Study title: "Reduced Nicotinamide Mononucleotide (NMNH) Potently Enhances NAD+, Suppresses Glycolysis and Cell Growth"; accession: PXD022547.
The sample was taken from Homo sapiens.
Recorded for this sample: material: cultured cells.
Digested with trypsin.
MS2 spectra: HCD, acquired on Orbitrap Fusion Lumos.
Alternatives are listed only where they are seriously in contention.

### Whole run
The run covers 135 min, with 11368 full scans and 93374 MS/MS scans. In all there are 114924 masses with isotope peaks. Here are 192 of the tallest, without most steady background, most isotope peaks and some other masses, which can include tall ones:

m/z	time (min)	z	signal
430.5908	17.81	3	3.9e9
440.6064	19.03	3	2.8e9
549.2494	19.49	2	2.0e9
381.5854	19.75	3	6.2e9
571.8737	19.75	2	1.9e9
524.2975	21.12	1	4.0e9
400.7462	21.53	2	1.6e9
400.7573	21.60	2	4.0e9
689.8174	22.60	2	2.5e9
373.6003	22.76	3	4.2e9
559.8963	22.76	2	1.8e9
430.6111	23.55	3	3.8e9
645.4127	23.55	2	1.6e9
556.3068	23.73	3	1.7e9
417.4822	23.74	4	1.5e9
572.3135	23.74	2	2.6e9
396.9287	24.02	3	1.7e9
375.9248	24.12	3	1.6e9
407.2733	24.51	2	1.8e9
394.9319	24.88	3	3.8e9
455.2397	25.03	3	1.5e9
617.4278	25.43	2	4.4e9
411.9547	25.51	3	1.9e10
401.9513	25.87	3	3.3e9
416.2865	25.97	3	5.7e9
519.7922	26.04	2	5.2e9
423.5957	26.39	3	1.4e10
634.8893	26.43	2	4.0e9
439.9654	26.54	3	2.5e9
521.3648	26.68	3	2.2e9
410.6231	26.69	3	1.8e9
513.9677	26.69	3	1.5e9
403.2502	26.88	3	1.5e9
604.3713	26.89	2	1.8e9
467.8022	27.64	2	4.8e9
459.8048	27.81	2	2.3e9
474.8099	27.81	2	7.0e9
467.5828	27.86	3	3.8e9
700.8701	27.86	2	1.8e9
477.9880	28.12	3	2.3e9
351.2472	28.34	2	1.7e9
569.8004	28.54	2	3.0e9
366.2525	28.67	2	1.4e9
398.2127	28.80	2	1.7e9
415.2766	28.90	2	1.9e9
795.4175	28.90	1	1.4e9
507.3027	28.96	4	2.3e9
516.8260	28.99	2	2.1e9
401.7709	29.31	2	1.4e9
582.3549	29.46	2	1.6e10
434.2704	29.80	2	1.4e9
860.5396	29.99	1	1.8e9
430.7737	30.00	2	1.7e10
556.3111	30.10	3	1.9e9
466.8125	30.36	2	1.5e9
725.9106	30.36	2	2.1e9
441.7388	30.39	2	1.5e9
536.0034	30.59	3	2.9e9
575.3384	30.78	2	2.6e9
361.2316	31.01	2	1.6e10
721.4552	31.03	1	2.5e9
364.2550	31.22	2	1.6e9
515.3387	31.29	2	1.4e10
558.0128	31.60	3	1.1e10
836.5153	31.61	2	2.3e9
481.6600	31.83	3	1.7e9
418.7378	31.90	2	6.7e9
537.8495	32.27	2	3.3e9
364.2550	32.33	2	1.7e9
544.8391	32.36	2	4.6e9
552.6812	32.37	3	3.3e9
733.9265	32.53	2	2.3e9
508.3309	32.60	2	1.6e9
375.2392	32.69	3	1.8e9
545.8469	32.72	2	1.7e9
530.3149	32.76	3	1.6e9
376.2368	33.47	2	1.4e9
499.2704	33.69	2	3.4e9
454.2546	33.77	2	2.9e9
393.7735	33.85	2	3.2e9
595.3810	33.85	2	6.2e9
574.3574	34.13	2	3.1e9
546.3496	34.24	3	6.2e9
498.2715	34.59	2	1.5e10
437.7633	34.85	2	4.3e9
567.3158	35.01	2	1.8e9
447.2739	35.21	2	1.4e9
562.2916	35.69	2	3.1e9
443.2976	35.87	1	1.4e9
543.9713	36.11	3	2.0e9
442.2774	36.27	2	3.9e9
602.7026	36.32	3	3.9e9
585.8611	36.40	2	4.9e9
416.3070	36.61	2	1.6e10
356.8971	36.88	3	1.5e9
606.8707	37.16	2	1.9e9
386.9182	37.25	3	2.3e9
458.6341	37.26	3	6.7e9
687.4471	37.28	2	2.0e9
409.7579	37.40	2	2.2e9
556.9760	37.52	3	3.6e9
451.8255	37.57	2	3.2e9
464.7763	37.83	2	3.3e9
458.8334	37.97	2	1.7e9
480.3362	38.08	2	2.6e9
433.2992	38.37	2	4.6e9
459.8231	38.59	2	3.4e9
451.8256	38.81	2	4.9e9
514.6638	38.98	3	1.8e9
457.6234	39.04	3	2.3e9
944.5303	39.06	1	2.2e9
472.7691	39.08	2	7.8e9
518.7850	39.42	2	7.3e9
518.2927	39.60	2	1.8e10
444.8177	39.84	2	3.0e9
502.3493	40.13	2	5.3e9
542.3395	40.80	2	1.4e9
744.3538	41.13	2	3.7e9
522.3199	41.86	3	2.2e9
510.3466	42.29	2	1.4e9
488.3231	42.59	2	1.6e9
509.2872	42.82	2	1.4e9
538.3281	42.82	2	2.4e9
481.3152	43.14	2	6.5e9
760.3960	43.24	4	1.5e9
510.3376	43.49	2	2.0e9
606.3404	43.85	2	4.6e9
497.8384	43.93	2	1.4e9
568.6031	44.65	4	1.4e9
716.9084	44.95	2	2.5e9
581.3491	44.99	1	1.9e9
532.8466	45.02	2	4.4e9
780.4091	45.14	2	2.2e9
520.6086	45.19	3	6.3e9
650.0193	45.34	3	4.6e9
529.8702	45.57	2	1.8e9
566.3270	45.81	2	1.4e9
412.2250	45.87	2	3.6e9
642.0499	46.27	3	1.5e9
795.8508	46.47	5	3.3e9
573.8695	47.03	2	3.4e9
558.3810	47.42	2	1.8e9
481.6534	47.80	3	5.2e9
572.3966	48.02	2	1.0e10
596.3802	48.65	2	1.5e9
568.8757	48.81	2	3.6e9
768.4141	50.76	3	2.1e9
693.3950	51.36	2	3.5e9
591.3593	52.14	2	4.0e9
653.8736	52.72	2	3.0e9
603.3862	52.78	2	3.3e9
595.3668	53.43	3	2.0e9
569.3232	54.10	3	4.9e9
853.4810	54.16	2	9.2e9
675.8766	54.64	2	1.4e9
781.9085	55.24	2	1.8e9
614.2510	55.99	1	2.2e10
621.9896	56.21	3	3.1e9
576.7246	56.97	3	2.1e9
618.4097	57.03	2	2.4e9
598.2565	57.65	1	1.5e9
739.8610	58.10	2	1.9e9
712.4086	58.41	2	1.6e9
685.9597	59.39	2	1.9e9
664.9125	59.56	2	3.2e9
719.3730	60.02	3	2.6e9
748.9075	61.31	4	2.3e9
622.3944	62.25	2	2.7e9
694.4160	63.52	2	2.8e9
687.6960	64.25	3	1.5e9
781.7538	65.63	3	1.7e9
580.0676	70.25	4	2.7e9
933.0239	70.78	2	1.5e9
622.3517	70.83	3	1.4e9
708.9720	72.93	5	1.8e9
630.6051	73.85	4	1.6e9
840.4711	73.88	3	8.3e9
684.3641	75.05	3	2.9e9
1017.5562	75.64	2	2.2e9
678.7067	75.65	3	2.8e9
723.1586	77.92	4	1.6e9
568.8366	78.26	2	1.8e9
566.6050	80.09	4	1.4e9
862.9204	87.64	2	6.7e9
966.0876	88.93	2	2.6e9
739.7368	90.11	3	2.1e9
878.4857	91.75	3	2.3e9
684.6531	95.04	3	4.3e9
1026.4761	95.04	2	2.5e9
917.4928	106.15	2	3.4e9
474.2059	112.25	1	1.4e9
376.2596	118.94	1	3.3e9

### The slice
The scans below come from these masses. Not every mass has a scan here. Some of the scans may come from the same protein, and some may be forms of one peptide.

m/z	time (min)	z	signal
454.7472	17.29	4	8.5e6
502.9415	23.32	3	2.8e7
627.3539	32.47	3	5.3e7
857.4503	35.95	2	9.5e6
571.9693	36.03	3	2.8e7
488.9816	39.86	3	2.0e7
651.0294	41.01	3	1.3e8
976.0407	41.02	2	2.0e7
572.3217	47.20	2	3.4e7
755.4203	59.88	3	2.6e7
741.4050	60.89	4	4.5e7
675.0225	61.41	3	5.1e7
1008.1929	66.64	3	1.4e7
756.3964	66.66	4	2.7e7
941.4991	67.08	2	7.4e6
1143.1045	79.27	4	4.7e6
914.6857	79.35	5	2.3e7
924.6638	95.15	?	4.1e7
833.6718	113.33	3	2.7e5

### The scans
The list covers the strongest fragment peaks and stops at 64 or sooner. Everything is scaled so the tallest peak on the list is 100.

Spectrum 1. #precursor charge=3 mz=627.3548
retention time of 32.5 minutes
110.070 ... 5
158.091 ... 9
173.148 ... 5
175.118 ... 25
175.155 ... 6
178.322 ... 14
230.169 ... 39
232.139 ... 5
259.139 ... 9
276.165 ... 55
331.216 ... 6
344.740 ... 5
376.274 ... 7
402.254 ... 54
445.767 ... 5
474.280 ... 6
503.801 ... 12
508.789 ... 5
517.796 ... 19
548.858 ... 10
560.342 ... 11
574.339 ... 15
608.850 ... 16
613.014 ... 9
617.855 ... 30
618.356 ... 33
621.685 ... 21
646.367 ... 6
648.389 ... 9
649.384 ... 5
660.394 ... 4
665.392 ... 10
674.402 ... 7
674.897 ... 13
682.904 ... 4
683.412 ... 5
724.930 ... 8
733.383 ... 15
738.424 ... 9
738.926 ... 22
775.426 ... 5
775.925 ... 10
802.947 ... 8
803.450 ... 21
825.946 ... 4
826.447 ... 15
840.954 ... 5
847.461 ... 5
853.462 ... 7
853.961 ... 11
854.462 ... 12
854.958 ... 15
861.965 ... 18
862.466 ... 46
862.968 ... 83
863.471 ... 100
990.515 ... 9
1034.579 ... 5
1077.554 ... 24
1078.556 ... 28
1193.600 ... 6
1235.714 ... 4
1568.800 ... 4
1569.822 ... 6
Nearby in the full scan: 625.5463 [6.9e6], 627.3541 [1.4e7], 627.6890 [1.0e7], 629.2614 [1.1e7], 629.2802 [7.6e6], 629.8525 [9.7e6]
Fragment ions: y1 +R (175.118) | y2 +T (276.165) | y6 (733.383) | y9 +GSI (990.515) | y10 +S (1077.554) | y12++ +K[TMT6plex]D (775.426) | b1 +[TMT6plex]-T (331.216) | b2++ +K[TMT6plex] (344.740) | b3++ +D (402.254) | b4++ +S (445.767) | b5++ +G (474.280) | b6 +S (1034.579) | b6++ (517.796) | b7++ +I (574.339) | b8++ +S (617.855) | b9++ +L (674.402) | b10++ +Q (738.424) | b11++ +E (802.947) | b12++ +T (853.462) | y1-NH3 (158.091) | y2-NH3 (259.139) | b6-H2O++ (508.789) | b8-H2O++ (608.850) | b9-H2O++ (665.392) | precursor-NH3+++ (621.685) | cleaved tag (230.169) | b8++ isotope (618.356) | b12++ isotope (853.961) | b12++ 2nd isotope (854.462) | b12++ 3rd isotope (854.958) | y10 isotope (1078.556)
Possible peptides:
1) [TMT6plex]-TK[TMT6plex]DSGSISLQETR - 99%
Source protein: STE20-like serine/threonine-protein kinase (SLK, Q9H2G2)

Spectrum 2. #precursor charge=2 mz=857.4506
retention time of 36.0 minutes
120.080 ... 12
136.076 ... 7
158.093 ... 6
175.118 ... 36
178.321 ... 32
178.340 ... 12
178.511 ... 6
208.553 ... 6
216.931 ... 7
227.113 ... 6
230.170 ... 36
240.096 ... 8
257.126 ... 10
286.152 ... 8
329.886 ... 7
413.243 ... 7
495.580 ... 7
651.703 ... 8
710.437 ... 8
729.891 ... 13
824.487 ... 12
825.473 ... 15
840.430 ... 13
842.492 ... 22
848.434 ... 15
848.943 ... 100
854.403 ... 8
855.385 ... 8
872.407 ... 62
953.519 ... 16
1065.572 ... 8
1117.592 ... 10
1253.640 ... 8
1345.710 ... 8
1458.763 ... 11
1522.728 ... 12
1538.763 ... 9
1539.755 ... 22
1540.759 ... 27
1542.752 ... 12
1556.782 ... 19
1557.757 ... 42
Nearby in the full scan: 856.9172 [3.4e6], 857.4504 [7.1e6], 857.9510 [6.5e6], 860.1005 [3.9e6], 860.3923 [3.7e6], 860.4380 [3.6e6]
Fragment ions: y1 +R (175.118) | y6 (872.407) | b2 +QQ (257.126) | b5 +LK[TMT6plex]D (842.492) | y1-NH3 (158.093) | y2-NH3 (286.152) | y6-NH3 (855.385) | b2-NH3 (240.096) | b4-NH3 (710.437) | b5-H2O (824.487) | b5-NH3 (825.473) | b6-NH3 (953.519) | precursor-H2O++ (848.434) | precursor-NH3++ (848.943) | immonium F (120.080) | immonium Y (136.076) | cleaved tag (230.170)
Possible peptides:
1) QQLK[TMT6plex]DQYFMQR - 65%
Source protein: STE20-like serine/threonine-protein kinase (SLK, Q9H2G2), if the peptide is right

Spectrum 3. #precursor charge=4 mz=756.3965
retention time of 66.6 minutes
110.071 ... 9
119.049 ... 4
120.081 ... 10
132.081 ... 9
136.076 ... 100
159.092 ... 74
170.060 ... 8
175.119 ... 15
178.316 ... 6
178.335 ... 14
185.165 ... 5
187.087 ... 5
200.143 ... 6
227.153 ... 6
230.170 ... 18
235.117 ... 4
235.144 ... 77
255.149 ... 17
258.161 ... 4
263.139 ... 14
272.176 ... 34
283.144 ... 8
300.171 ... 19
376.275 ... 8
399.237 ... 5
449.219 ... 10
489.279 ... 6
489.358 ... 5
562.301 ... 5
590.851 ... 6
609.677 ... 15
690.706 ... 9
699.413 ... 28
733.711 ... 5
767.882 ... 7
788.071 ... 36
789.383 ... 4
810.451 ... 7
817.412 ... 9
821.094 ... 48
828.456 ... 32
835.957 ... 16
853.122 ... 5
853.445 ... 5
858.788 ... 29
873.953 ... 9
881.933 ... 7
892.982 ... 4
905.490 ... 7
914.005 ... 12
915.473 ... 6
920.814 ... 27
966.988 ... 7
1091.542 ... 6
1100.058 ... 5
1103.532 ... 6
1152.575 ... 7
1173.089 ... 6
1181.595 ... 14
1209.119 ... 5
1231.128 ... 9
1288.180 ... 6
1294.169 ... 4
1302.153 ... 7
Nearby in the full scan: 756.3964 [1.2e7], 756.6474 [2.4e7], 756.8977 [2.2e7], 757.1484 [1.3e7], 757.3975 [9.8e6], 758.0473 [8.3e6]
Fragment ions: y1 +R (175.119) | y4 +LSN (489.279) | y6 +PI (699.413) | y7 +E (828.456) | y12++ (835.957) | y13++ +R (914.005) | y13+++ (609.677) | y15+++ +QD (690.706) | y16++ +E (1100.058) | y16+++ (733.711) | y17++ +Y (1181.595) | y17+++ (788.071) | y18++ +V (1231.128) | y18+++ (821.094) | y19+++ +L (858.788) | y20+++ +W (920.814) | b2 +YV (263.139) | b3 +W (449.219) | b4 +L (562.301) | y7-H2O (810.451) | y13-NH3++ (905.490) | y17-NH3++ (1173.089) | a2 (235.144) | WL-CO internal (272.176) | WL internal (300.171) | VWL internal (399.237) | immonium Y (136.076) | immonium W (159.092) | cleaved tag (230.170)
Possible peptides:
1) YVWLVYEQDRPLK[TMT6plex]C[Carbamidomethyl]DEPILSNR - 99%
Source protein: Phosphatidylethanolamine-binding protein 1 (PEBP1, P30086)

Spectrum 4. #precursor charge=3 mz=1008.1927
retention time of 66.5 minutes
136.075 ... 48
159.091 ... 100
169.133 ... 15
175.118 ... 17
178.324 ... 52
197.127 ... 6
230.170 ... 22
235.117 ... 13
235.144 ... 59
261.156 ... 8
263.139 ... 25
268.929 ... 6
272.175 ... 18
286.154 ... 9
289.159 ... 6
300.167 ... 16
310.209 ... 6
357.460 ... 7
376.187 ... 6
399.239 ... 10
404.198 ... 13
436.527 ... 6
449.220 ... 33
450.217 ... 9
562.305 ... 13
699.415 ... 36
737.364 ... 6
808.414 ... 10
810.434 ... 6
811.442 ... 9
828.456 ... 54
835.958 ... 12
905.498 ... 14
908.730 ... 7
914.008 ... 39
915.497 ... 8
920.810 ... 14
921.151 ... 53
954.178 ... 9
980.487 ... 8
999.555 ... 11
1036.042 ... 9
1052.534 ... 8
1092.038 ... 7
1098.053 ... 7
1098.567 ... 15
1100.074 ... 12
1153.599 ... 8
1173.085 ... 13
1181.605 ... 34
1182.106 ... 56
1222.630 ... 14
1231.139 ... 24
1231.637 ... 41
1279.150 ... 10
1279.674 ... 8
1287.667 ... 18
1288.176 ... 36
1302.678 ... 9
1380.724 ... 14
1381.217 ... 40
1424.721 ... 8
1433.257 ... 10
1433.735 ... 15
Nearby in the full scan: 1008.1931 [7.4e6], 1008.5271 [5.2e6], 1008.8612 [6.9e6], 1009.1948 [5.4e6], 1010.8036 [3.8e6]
The same neutral mass as scan 3, in a different charge state and at about the same time. Shared peaks include scan 3's y6, y7, y12++, y13++, y16++, y17++, y18++ and y20+++.
Fragment ions: y1 +R (175.118) | y2 +N (289.159) | y6 (699.415) | y7 +E (828.456) | y12++ (835.958) | y13++ +R (914.008) | y16++ +EQD (1100.074) | y17++ +Y (1181.605) | y18++ +V (1231.139) | y19++ +L (1287.667) | y20++ +W (1380.724) | y20+++ (920.810) | b2 +YV (263.139) | b3 +W (449.220) | b4 +L (562.305) | b15++ (1098.053) | b21++ (1424.721) | y7-H2O (810.434) | y7-NH3 (811.442) | y13-NH3++ (905.498) | y17-NH3++ (1173.085) | y18-NH3++ (1222.630) | y19-NH3++ (1279.150) | a2 (235.144) | VW internal (286.154) | VWL internal (399.239) | immonium Y (136.075) | immonium W (159.091) | cleaved tag (230.170) | y17++ isotope (1182.106) | y18++ isotope (1231.637) | y19++ isotope (1288.176) | y20++ isotope (1381.217)
Possible peptides:
1) YVWLVYEQDRPLK[TMT6plex]C[Carbamidomethyl]DEPILSNR - 99%
Source protein: Phosphatidylethanolamine-binding protein 1 (PEBP1, P30086)

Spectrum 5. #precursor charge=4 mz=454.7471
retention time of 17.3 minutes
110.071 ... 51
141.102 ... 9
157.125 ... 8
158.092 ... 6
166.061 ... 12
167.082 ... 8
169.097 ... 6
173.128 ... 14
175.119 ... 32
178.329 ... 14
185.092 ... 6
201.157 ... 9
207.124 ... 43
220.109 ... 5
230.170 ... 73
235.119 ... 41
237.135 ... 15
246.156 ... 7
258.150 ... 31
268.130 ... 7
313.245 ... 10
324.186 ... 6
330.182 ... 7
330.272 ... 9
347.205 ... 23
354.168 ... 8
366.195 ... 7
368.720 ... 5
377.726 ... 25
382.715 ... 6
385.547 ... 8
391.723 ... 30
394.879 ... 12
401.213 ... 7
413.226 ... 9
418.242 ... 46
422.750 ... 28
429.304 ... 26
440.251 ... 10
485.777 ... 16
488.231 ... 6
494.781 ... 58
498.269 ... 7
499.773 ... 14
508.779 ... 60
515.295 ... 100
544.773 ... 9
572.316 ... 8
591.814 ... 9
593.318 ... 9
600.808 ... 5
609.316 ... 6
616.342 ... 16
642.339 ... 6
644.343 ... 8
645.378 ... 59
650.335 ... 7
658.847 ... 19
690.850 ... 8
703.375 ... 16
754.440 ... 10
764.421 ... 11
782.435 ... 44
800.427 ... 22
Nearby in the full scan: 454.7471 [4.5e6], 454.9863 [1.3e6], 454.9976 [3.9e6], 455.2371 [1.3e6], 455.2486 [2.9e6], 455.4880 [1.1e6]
Fragment ions: y1 +R (175.119) | y2 +A (246.156) | y3 +T (347.205) | y4 +A (418.242) | y5 +P (515.295) | y5++ (258.150) | y6 +T (616.342) | y7 +S (703.375) | y8 +P (800.427) | b2 +K[TMT6plex]A (429.304) | b4 +TD (645.378) | b5 +H (782.435) | b5++ (391.723) | b6++ +P (440.251) | b7++ +H (508.779) | y1-NH3 (158.092) | y3-NH3 (330.182) | y4-NH3 (401.213) | y5-NH3 (498.269) | b5-H2O (764.421) | b5-H2O++ (382.715) | b7-H2O++ (499.773) | b9-H2O++ (591.814) | b10-H2O++ (642.339) | a1 (330.272) | a5 (754.440) | PA-CO internal (141.102) | PS-H2O internal (167.082) | PA internal (169.097) | PS internal (185.092) | HP-CO internal (207.124) | HP internal (235.119) | immonium H (110.071) | cleaved tag (230.170)
Possible peptides:
1) K[TMT6plex]ATDHPHPSTPATAR - 55%
2) [TMT6plex]-KATDHPHPSTPATAR - 45%
The doubt is over which residue is modified.
Source protein: Citron Rho-interacting kinase (CIT, O14578)

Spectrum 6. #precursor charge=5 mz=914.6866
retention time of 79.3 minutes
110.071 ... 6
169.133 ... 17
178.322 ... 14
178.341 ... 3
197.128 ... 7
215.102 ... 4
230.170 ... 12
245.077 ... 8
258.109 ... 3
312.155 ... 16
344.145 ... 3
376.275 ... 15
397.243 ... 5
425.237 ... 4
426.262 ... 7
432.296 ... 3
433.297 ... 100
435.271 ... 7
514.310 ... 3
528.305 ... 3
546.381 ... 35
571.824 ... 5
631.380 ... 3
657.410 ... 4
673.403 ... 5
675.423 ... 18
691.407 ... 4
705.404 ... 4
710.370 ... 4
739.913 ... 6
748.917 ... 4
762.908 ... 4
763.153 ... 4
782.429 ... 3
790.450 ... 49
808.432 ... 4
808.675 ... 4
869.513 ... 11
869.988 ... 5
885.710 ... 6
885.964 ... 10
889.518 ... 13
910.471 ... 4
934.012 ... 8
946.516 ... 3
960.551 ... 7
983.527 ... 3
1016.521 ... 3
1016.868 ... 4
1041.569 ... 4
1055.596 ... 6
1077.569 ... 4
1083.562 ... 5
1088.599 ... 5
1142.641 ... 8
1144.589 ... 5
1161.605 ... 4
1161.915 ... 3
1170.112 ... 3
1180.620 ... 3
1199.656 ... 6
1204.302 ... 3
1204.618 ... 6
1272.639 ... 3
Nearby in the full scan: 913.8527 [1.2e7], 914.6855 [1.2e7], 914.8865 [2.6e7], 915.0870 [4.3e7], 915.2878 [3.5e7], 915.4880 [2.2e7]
Fragment ions: y1 +K[TMT6plex] (376.275) | y2 +G (433.297) | y3 +L (546.381) | y4 +E (675.423) | y5 +D (790.450) | y6 +V (889.518) | y7 +A (960.551) | y9 +GA (1088.599) | y20++ (1180.620) | b2 +PV (197.128) | b3 +D (312.155) | b4 +L (425.237) | b6 +SK[TMT6plex] (869.513) | b6++ (435.271) | b7 +W (1055.596) | b7++ (528.305) | b8 +S (1142.641) | b8++ (571.824) | b9 +G (1199.656) | b11++ +PL (705.404) | b12++ +S (748.917) | b15++ +LQE (934.012) | b16++ +V (983.527) | b25+++ (1016.521) | y4-H2O (657.410) | b6-H2O++ (426.262) | b12-H2O++ (739.913) | a2 (169.133) | a4 (397.243) | VD internal (215.102) | DE internal (245.077) | QE internal (258.109) | EVD internal (344.145) | DLSK[TMT6plex] internal (673.403) | PQHPLH internal (710.370) | immonium H (110.071) | cleaved tag (230.170)
Possible peptides:
1) PVDLSK[TMT6plex]WSGPLSLQEVDEQPQHPLHVTYAGAAVDELGK[TMT6plex] - 99%
Source protein: Phosphatidylethanolamine-binding protein 1 (PEBP1, P30086)

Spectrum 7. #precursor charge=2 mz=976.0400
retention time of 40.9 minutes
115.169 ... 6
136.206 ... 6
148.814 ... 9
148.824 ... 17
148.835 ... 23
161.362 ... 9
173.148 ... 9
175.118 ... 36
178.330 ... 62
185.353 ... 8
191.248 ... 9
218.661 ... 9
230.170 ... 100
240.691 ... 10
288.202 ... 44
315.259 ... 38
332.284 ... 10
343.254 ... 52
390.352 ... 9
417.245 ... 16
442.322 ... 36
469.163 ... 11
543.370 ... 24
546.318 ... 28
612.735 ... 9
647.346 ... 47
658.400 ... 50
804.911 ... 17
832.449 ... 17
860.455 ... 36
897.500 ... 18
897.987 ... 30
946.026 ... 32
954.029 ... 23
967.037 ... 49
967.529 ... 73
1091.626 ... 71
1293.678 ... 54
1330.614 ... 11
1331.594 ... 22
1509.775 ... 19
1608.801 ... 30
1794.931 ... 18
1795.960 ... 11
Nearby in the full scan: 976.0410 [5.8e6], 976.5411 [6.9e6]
Fragment ions: y1 +R (175.118) | y2 +L (288.202) | y3 +E (417.245) | y5 +TE (647.346) | y7 +SK[TMT6plex] (1091.626) | y7++ (546.318) | y9 +SD (1293.678) | y11 +TD (1509.775) | y12 +V (1608.801) | y12++ (804.911) | b1 +[TMT6plex]-I (343.254) | b2 +V (442.322) | b3 +T (543.370) | b4 +D (658.400) | b6 +SD (860.455) | b11++ (832.449) | a1 (315.259) | precursor-H2O++ (967.037) | precursor-NH3++ (967.529) | cleaved tag (230.170)
Possible peptides:
1) [TMT6plex]-IVTDSDSK[TMT6plex]TEELR - 99%
Source protein: STE20-like serine/threonine-protein kinase (SLK, Q9H2G2)

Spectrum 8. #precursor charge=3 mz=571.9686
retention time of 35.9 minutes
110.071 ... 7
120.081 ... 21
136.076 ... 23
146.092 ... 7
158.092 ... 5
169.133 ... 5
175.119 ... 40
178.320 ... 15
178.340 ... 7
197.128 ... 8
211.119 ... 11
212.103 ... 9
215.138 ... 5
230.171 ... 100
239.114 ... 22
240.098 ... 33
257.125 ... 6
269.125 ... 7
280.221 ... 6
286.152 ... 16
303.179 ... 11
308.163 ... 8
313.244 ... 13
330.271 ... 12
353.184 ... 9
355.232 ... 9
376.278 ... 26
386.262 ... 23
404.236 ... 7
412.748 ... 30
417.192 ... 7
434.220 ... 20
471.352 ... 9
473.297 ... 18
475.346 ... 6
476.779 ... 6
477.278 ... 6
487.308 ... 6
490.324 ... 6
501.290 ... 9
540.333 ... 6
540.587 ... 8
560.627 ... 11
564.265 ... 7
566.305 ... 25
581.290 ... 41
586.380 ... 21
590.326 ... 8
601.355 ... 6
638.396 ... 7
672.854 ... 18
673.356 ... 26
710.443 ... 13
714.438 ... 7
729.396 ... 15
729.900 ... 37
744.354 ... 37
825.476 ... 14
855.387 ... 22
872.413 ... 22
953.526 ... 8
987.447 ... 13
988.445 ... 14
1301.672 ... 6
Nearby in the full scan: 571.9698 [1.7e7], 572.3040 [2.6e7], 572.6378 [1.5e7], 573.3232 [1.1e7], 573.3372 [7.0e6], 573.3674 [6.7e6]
Fragment ions: y1 +R (175.119) | y2 +Q (303.179) | y3 +M (434.220) | y4 +F (581.290) | y5 +Y (744.354) | y6 +Q (872.413) | y7 +D (987.447) | y8++ +K[TMT6plex] (672.854) | y9++ +L (729.396) | b2 +QQ (257.125) | y1-NH3 (158.092) | y2-NH3 (286.152) | y3-NH3 (417.192) | y4-NH3 (564.265) | y6-NH3 (855.387) | b2-H2O (239.114) | b2-NH3 (240.098) | b3-NH3 (353.184) | b4-NH3 (710.443) | b4-H2O++ (355.232) | b5-NH3 (825.476) | b5-H2O++ (412.748) | b6-NH3 (953.526) | b6-H2O++ (476.779) | LK[TMT6plex] internal (471.352) | K[TMT6plex]D internal (473.297) | LK[TMT6plex]D internal (586.380) | K[TMT6plex]DQ internal (601.355) | QLK[TMT6plex]D internal (714.438) | immonium F (120.081) | immonium Y (136.076) | cleaved tag (230.171) | b6-H2O++ isotope (477.278) | y8++ isotope (673.356) | y7 isotope (988.445)
Possible peptides:
1) QQLK[TMT6plex]DQYFMQR - 99%
Source protein: STE20-like serine/threonine-protein kinase (SLK, Q9H2G2)

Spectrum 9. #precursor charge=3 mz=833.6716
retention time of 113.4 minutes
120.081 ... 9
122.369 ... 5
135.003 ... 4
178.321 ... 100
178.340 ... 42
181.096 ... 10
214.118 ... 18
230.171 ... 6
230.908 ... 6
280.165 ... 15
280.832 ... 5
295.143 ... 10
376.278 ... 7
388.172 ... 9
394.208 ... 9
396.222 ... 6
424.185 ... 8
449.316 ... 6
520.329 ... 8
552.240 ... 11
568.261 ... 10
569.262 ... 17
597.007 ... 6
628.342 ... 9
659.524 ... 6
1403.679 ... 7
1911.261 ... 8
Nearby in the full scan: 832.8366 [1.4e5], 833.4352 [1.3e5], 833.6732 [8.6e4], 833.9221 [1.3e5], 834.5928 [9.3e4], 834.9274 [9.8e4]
Fragment ions: nothing assigned
Possible peptides: unknown

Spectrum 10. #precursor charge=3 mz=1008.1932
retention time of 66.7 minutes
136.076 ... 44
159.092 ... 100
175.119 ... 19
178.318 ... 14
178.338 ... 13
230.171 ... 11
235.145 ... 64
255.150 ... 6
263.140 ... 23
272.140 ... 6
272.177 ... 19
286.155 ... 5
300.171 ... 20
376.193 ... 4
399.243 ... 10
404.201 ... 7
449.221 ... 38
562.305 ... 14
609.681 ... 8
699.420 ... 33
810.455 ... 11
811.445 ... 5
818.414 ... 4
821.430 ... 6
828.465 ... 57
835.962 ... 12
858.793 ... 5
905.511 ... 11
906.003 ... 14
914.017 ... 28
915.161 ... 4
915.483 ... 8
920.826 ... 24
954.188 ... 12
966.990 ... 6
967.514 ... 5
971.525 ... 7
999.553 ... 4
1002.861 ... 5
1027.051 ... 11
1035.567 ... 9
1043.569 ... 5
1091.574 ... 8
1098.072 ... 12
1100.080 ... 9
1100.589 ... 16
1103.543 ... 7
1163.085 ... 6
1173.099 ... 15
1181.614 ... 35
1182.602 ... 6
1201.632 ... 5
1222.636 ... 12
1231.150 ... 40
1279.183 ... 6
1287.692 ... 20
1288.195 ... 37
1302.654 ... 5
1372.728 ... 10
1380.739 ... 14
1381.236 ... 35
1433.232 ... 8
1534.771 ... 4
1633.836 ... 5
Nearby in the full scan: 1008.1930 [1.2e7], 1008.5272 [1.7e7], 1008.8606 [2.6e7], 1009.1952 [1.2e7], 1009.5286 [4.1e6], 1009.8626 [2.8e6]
The same neutral mass as scan 3, in a different charge state and at about the same time. Recurring here: scan 3's y7, y12++, y13++, y16++, y17++, y18++, y19+++ and y20+++.
Fragment ions: y1 +R (175.119) | y3 +SN (376.193) | y6 +PIL (699.420) | y7 +E (828.465) | y12++ (835.962) | y13++ +R (914.017) | y14++ +D (971.525) | y15++ +Q (1035.567) | y16++ +E (1100.080) | y17++ +Y (1181.614) | y18++ +V (1231.150) | y19++ +L (1287.692) | y19+++ (858.793) | y20++ +W (1380.739) | y20+++ (920.826) | b2 +YV (263.140) | b3 +W (449.221) | b4 +L (562.305) | b15++ (1098.072) | y2-NH3 (272.140) | y7-H2O (810.455) | y7-NH3 (811.445) | y13-NH3++ (905.511) | y15-NH3++ (1027.051) | y16-NH3++ (1091.574) | y17-NH3++ (1173.099) | y18-NH3++ (1222.636) | y19-NH3++ (1279.183) | a2 (235.145) | WL-CO internal (272.177) | VW internal (286.155) | WL internal (300.171) | VWL internal (399.243) | immonium Y (136.076) | immonium W (159.092) | cleaved tag (230.171) | y16++ isotope (1100.589) | y19++ isotope (1288.195) | y20++ isotope (1381.236)
Possible peptides:
1) YVWLVYEQDRPLK[TMT6plex]C[Carbamidomethyl]DEPILSNR - 99%
Source protein: Phosphatidylethanolamine-binding protein 1 (PEBP1, P30086)

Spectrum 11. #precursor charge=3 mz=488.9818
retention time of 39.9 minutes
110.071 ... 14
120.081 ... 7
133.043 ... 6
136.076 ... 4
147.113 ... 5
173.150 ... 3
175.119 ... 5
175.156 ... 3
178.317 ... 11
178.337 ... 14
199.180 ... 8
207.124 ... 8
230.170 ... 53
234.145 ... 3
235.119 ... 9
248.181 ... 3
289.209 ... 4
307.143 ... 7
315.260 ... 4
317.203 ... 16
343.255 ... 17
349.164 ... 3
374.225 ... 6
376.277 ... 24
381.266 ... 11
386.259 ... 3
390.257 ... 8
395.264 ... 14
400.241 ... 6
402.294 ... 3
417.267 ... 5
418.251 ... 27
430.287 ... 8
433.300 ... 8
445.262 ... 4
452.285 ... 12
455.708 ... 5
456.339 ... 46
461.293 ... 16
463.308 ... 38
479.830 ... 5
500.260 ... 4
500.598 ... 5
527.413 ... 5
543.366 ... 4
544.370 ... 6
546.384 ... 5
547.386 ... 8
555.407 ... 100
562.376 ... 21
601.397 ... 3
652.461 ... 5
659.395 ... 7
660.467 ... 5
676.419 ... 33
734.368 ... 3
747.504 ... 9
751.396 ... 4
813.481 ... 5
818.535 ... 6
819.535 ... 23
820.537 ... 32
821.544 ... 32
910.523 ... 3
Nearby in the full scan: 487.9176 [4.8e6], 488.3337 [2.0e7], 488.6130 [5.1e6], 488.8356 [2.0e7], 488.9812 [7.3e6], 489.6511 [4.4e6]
Fragment ions: y1 +K[TMT6plex] (376.277) | y2 +S (463.308) | y3 +V (562.376) | y4 +N (676.419) | y5 +H (813.481) | y6 +P (910.523) | b1 +[TMT6plex]-I (343.255) | b2 +I (456.339) | b3 +V (555.407) | b4 +P (652.461) | b5++ +H (395.264) | b6++ +N (452.285) | y3-H2O (544.370) | y4-NH3 (659.395) | b5-H2O++ (386.259) | a1 (315.260) | a3 (527.413) | PH-CO internal (207.124) | PH internal (235.119) | PHN internal (349.164) | immonium H (110.071) | cleaved tag (230.170)
Possible peptides:
1) [TMT6plex]-IIVPHNVSK[TMT6plex] - 99%
Source protein: Enhancer of mRNA-decapping protein 3 (EDC3, Q96F86)

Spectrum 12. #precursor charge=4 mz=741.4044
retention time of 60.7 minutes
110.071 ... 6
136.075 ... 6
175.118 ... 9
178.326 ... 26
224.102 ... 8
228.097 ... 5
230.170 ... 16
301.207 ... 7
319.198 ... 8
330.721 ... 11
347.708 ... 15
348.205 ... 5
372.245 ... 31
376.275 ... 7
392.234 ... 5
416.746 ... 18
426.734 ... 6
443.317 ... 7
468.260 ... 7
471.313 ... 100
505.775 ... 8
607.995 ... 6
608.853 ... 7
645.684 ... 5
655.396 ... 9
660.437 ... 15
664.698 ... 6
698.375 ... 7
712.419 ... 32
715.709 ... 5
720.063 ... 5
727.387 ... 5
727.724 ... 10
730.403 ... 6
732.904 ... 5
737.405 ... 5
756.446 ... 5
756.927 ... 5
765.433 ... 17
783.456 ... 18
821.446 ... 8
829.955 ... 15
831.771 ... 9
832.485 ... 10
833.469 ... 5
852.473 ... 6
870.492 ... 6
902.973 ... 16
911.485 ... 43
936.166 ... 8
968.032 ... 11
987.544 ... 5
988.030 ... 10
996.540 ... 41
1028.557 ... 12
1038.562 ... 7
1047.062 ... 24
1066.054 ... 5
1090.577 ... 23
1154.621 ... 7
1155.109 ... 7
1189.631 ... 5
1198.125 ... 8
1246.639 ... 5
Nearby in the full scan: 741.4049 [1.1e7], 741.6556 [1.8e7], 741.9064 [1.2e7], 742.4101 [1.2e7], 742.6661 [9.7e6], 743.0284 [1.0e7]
Fragment ions: y1 +R (175.118) | y3 +K[TMT6plex]Q (660.437) | y3++ (330.721) | y5 +GD (832.485) | y5++ (416.746) | y8++ +LRD (608.853) | y11++ +ALE (765.433) | y12++ +E (829.955) | y13++ +Y (911.485) | y13+++ (607.995) | y14++ +I (968.032) | y14+++ (645.684) | y15++ +G (996.540) | y15+++ (664.698) | y16++ +T (1047.062) | y16+++ (698.375) | y17++ +S (1090.577) | y17+++ (727.387) | y20++ +SGA (1198.125) | y21++ +P (1246.639) | b1 +[TMT6plex]-A (301.207) | b2 +A (372.245) | b3 +V (471.313) | b5 +PS (655.396) | b6 +G (712.419) | b7 +A (783.456) | b8 +S (870.492) | b10 +TG (1028.557) | b19++ (1066.054) | y11-NH3++ (756.927) | y12-NH3++ (821.446) | y13-NH3++ (902.973) | y15-H2O++ (987.544) | y15-NH3++ (988.030) | b8-H2O (852.473) | a3 (443.317) | immonium Y (136.075) | cleaved tag (230.170) | y17+++ isotope (727.724)
Possible peptides:
1) [TMT6plex]-AAVPSGASTGIYEALELRDGDK[TMT6plex]QR - 99%
Source protein: Gamma-enolase (ENO2, P09104)

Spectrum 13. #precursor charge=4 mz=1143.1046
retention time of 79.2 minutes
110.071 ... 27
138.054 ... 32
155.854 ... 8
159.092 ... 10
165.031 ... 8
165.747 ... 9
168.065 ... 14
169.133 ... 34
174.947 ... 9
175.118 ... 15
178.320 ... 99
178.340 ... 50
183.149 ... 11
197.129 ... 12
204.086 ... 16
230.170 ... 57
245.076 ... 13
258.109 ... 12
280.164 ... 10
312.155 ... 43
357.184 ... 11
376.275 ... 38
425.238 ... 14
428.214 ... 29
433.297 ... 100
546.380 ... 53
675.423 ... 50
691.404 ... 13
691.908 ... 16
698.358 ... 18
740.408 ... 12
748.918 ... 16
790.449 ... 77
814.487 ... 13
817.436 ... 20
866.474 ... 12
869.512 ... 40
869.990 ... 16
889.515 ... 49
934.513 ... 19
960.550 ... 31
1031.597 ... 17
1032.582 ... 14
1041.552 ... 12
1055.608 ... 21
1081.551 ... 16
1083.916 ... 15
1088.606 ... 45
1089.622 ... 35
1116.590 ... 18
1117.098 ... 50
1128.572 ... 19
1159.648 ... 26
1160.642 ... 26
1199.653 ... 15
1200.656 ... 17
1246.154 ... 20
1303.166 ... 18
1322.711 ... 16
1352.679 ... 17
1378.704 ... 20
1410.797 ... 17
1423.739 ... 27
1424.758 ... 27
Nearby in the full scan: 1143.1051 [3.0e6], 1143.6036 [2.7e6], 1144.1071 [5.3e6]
The same neutral mass as scan 6, in a different charge state and at about the same time. The peaks in common include scan 6's y1, y2, y3, y4, y5, y6, y7 and y9.
Fragment ions: y1 +K[TMT6plex] (376.275) | y2 +G (433.297) | y3 +L (546.380) | y4 +E (675.423) | y5 +D (790.449) | y6 +V (889.515) | y7 +A (960.550) | y8 +A (1031.597) | y9 +G (1088.606) | y10 +A (1159.648) | y11 +Y (1322.711) | y12 +T (1423.739) | y19++ (1116.590) | b2 +PV (197.129) | b3 +D (312.155) | b4 +L (425.238) | b6 +SK[TMT6plex] (869.512) | b7 +W (1055.608) | b9 +SG (1199.653) | b12++ +PLS (748.918) | b12-NH3++ (740.408) | a2 (169.133) | DE internal (245.076) | QE internal (258.109) | immonium H (110.071) | immonium W (159.092) | cleaved tag (230.170) | y10 isotope (1160.642) | b9 isotope (1200.656)
Possible peptides:
1) PVDLSK[TMT6plex]WSGPLSLQEVDEQPQHPLHVTYAGAAVDELGK[TMT6plex] - 99%
Source protein: Phosphatidylethanolamine-binding protein 1 (PEBP1, P30086)

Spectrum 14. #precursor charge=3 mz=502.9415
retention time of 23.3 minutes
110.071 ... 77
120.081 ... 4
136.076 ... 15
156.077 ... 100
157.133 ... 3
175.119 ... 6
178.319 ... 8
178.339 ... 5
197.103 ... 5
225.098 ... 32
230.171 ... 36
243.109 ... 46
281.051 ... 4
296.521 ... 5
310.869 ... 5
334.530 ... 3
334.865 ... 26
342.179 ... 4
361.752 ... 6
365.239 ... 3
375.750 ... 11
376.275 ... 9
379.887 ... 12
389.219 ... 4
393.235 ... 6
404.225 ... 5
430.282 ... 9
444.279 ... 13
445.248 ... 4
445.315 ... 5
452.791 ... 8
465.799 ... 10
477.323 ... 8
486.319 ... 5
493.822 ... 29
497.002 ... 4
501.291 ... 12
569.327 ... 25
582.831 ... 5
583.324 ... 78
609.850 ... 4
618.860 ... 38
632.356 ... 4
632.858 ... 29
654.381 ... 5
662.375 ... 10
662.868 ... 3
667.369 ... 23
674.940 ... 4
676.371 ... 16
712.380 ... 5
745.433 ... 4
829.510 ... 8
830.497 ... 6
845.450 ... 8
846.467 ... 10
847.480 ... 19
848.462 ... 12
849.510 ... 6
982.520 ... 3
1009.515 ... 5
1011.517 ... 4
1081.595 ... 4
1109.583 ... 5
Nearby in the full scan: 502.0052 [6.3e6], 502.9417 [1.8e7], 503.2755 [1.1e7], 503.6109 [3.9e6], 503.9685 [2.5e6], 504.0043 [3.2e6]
Fragment ions: y1 +H (156.077) | y2 +S (243.109) | y3 +V (342.179) | b1 +[TMT6plex]-Y (393.235) | b2++ +K[TMT6plex] (375.750) | b3++ +H (444.279) | b5++ +DY (583.324) | b6++ +V (632.858) | b7++ +S (676.371) | y2-H2O (225.098) | b7-H2O++ (667.369) | a1 (365.239) | immonium H (110.071) | immonium Y (136.076) | cleaved tag (230.171)
Possible peptides:
1) [TMT6plex]-YK[TMT6plex]HDYVSH - 99%
Source protein: TP53-binding protein 1 (TP53BP1, Q12888)

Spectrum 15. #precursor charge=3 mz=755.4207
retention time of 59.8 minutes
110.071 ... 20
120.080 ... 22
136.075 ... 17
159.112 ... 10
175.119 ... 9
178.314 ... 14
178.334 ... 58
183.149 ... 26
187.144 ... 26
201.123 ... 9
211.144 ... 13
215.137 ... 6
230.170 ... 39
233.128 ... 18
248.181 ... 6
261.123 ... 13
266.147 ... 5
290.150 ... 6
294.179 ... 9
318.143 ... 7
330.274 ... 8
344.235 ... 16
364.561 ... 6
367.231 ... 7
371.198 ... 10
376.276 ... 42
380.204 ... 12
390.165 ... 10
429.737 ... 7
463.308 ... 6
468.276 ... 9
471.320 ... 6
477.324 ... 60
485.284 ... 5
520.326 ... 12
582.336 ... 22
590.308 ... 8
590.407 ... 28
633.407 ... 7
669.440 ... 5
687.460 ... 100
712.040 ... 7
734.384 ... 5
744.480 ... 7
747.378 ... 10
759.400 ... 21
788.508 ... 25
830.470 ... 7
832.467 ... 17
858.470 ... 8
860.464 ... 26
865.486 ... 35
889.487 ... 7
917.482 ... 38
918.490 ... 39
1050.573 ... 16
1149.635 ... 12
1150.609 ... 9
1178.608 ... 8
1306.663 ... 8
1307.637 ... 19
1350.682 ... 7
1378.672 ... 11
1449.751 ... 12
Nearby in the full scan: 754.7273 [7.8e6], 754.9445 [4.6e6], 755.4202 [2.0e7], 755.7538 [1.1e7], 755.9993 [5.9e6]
Fragment ions: y1 +K[TMT6plex] (376.276) | y2 +T (477.324) | y3 +L (590.407) | y4 +P (687.460) | y4++ (344.235) | y5 +T (788.508) | b6 (747.378) | b7 +L (860.464) | b8 +G (917.482) | a7 (832.467) | a8 (889.487) | GPY internal (318.143) | PYE internal (390.165) | immonium Y (136.075) | cleaved tag (230.170) | b8 isotope (918.490)
Possible peptides:
1) LREQYGLGPYEAVTPLTK[TMT6plex] - 99%
Source protein: TP53-binding protein 1 (TP53BP1, Q12888)

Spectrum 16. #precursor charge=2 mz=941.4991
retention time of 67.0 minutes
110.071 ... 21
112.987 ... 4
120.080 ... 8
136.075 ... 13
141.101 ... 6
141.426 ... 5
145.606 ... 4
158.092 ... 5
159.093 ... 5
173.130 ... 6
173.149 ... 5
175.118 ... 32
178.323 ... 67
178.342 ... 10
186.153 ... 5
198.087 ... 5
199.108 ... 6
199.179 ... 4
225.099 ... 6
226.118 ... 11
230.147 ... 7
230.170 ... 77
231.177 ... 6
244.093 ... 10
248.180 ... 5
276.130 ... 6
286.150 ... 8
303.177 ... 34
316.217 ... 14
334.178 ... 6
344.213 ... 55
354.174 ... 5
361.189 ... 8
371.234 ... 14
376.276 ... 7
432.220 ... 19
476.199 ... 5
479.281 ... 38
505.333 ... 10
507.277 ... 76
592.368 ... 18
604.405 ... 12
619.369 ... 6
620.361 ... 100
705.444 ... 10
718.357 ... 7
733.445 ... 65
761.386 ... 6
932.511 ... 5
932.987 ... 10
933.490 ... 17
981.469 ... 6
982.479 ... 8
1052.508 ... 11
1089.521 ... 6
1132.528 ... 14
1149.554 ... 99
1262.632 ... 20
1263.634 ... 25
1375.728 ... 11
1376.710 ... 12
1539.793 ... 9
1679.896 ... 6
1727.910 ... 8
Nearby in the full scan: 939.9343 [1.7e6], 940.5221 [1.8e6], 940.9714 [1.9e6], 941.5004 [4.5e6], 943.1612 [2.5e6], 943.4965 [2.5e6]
Fragment ions: y1 +R (175.118) | y2 +Q (303.177) | y3 +E (432.220) | y6 +SLE (761.386) | y8 +GY (981.469) | y9 +A (1052.508) | y10 +P (1149.554) | y11 +L (1262.632) | y12 +L (1375.728) | b1 +[TMT6plex]-N (344.213) | b2 +Y (507.277) | b3 +L (620.361) | b4 +L (733.445) | y1-NH3 (158.092) | y2-NH3 (286.150) | y10-NH3 (1132.528) | a1 (316.217) | a2 (479.281) | a3 (592.368) | precursor-NH3++ (932.987) | PAG internal (226.118) | immonium Y (136.075) | cleaved tag (230.170) | precursor-NH3++ isotope (933.490) | y11 isotope (1263.634)
Possible peptides:
1) [TMT6plex]-NYLLPAGYSLEEQR - 99%
Source protein: TP53-binding protein 1 (TP53BP1, Q12888)

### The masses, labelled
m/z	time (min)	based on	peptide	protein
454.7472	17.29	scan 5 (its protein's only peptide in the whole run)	K[TMT6plex]ATDHPHPSTPATAR (site uncertain)	CIT (rests on one peptide)
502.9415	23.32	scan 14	[TMT6plex]-YK[TMT6plex]HDYVSH	TP53BP1
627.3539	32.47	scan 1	[TMT6plex]-TK[TMT6plex]DSGSISLQETR	SLK
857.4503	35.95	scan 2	QQLK[TMT6plex]DQYFMQR (uncertain)	SLK, if the peptide is right
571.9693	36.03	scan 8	QQLK[TMT6plex]DQYFMQR	SLK
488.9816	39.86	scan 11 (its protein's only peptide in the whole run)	[TMT6plex]-IIVPHNVSK[TMT6plex]	EDC3 (rests on one peptide)
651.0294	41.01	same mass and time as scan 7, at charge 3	[TMT6plex]-IVTDSDSK[TMT6plex]TEELR	SLK
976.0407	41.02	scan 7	[TMT6plex]-IVTDSDSK[TMT6plex]TEELR	SLK
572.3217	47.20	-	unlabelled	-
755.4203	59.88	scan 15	LREQYGLGPYEAVTPLTK[TMT6plex]	TP53BP1
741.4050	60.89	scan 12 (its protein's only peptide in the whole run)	[TMT6plex]-AAVPSGASTGIYEALELRDGDK[TMT6plex]QR	ENO2 (rests on one peptide)
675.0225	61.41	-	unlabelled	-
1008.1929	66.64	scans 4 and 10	YVWLVYEQDRPLK[TMT6plex]C[Carbamidomethyl]DEPILSNR	PEBP1
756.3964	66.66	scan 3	YVWLVYEQDRPLK[TMT6plex]C[Carbamidomethyl]DEPILSNR	PEBP1
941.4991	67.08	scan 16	[TMT6plex]-NYLLPAGYSLEEQR	TP53BP1
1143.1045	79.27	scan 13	PVDLSK[TMT6plex]WSGPLSLQEVDEQPQHPLHVTYAGAAVDELGK[TMT6plex]	PEBP1
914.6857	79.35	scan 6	PVDLSK[TMT6plex]WSGPLSLQEVDEQPQHPLHVTYAGAAVDELGK[TMT6plex]	PEBP1
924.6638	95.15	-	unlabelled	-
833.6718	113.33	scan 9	unlabelled	-

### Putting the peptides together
- Scans 1, 7 and 8: 3 peptides of STE20-like serine/threonine-protein kinase (SLK, Q9H2G2). These scans cover residues 774-786, 812-824 and 1025-1035 of its 1235 residues. Scan 2 may belong here too.
- Scans 3, 4, 6, 10 and 13: 2 peptides of Phosphatidylethanolamine-binding protein 1 (PEBP1, P30086). These scans cover residues 2-39 and 120-141 of its 187 residues.
- Scans 14, 15 and 16: 3 peptides of TP53-binding protein 1 (TP53BP1, Q12888). These scans cover residues 1596-1613, 1845-1858 and 1965-1972 of its 1972 residues.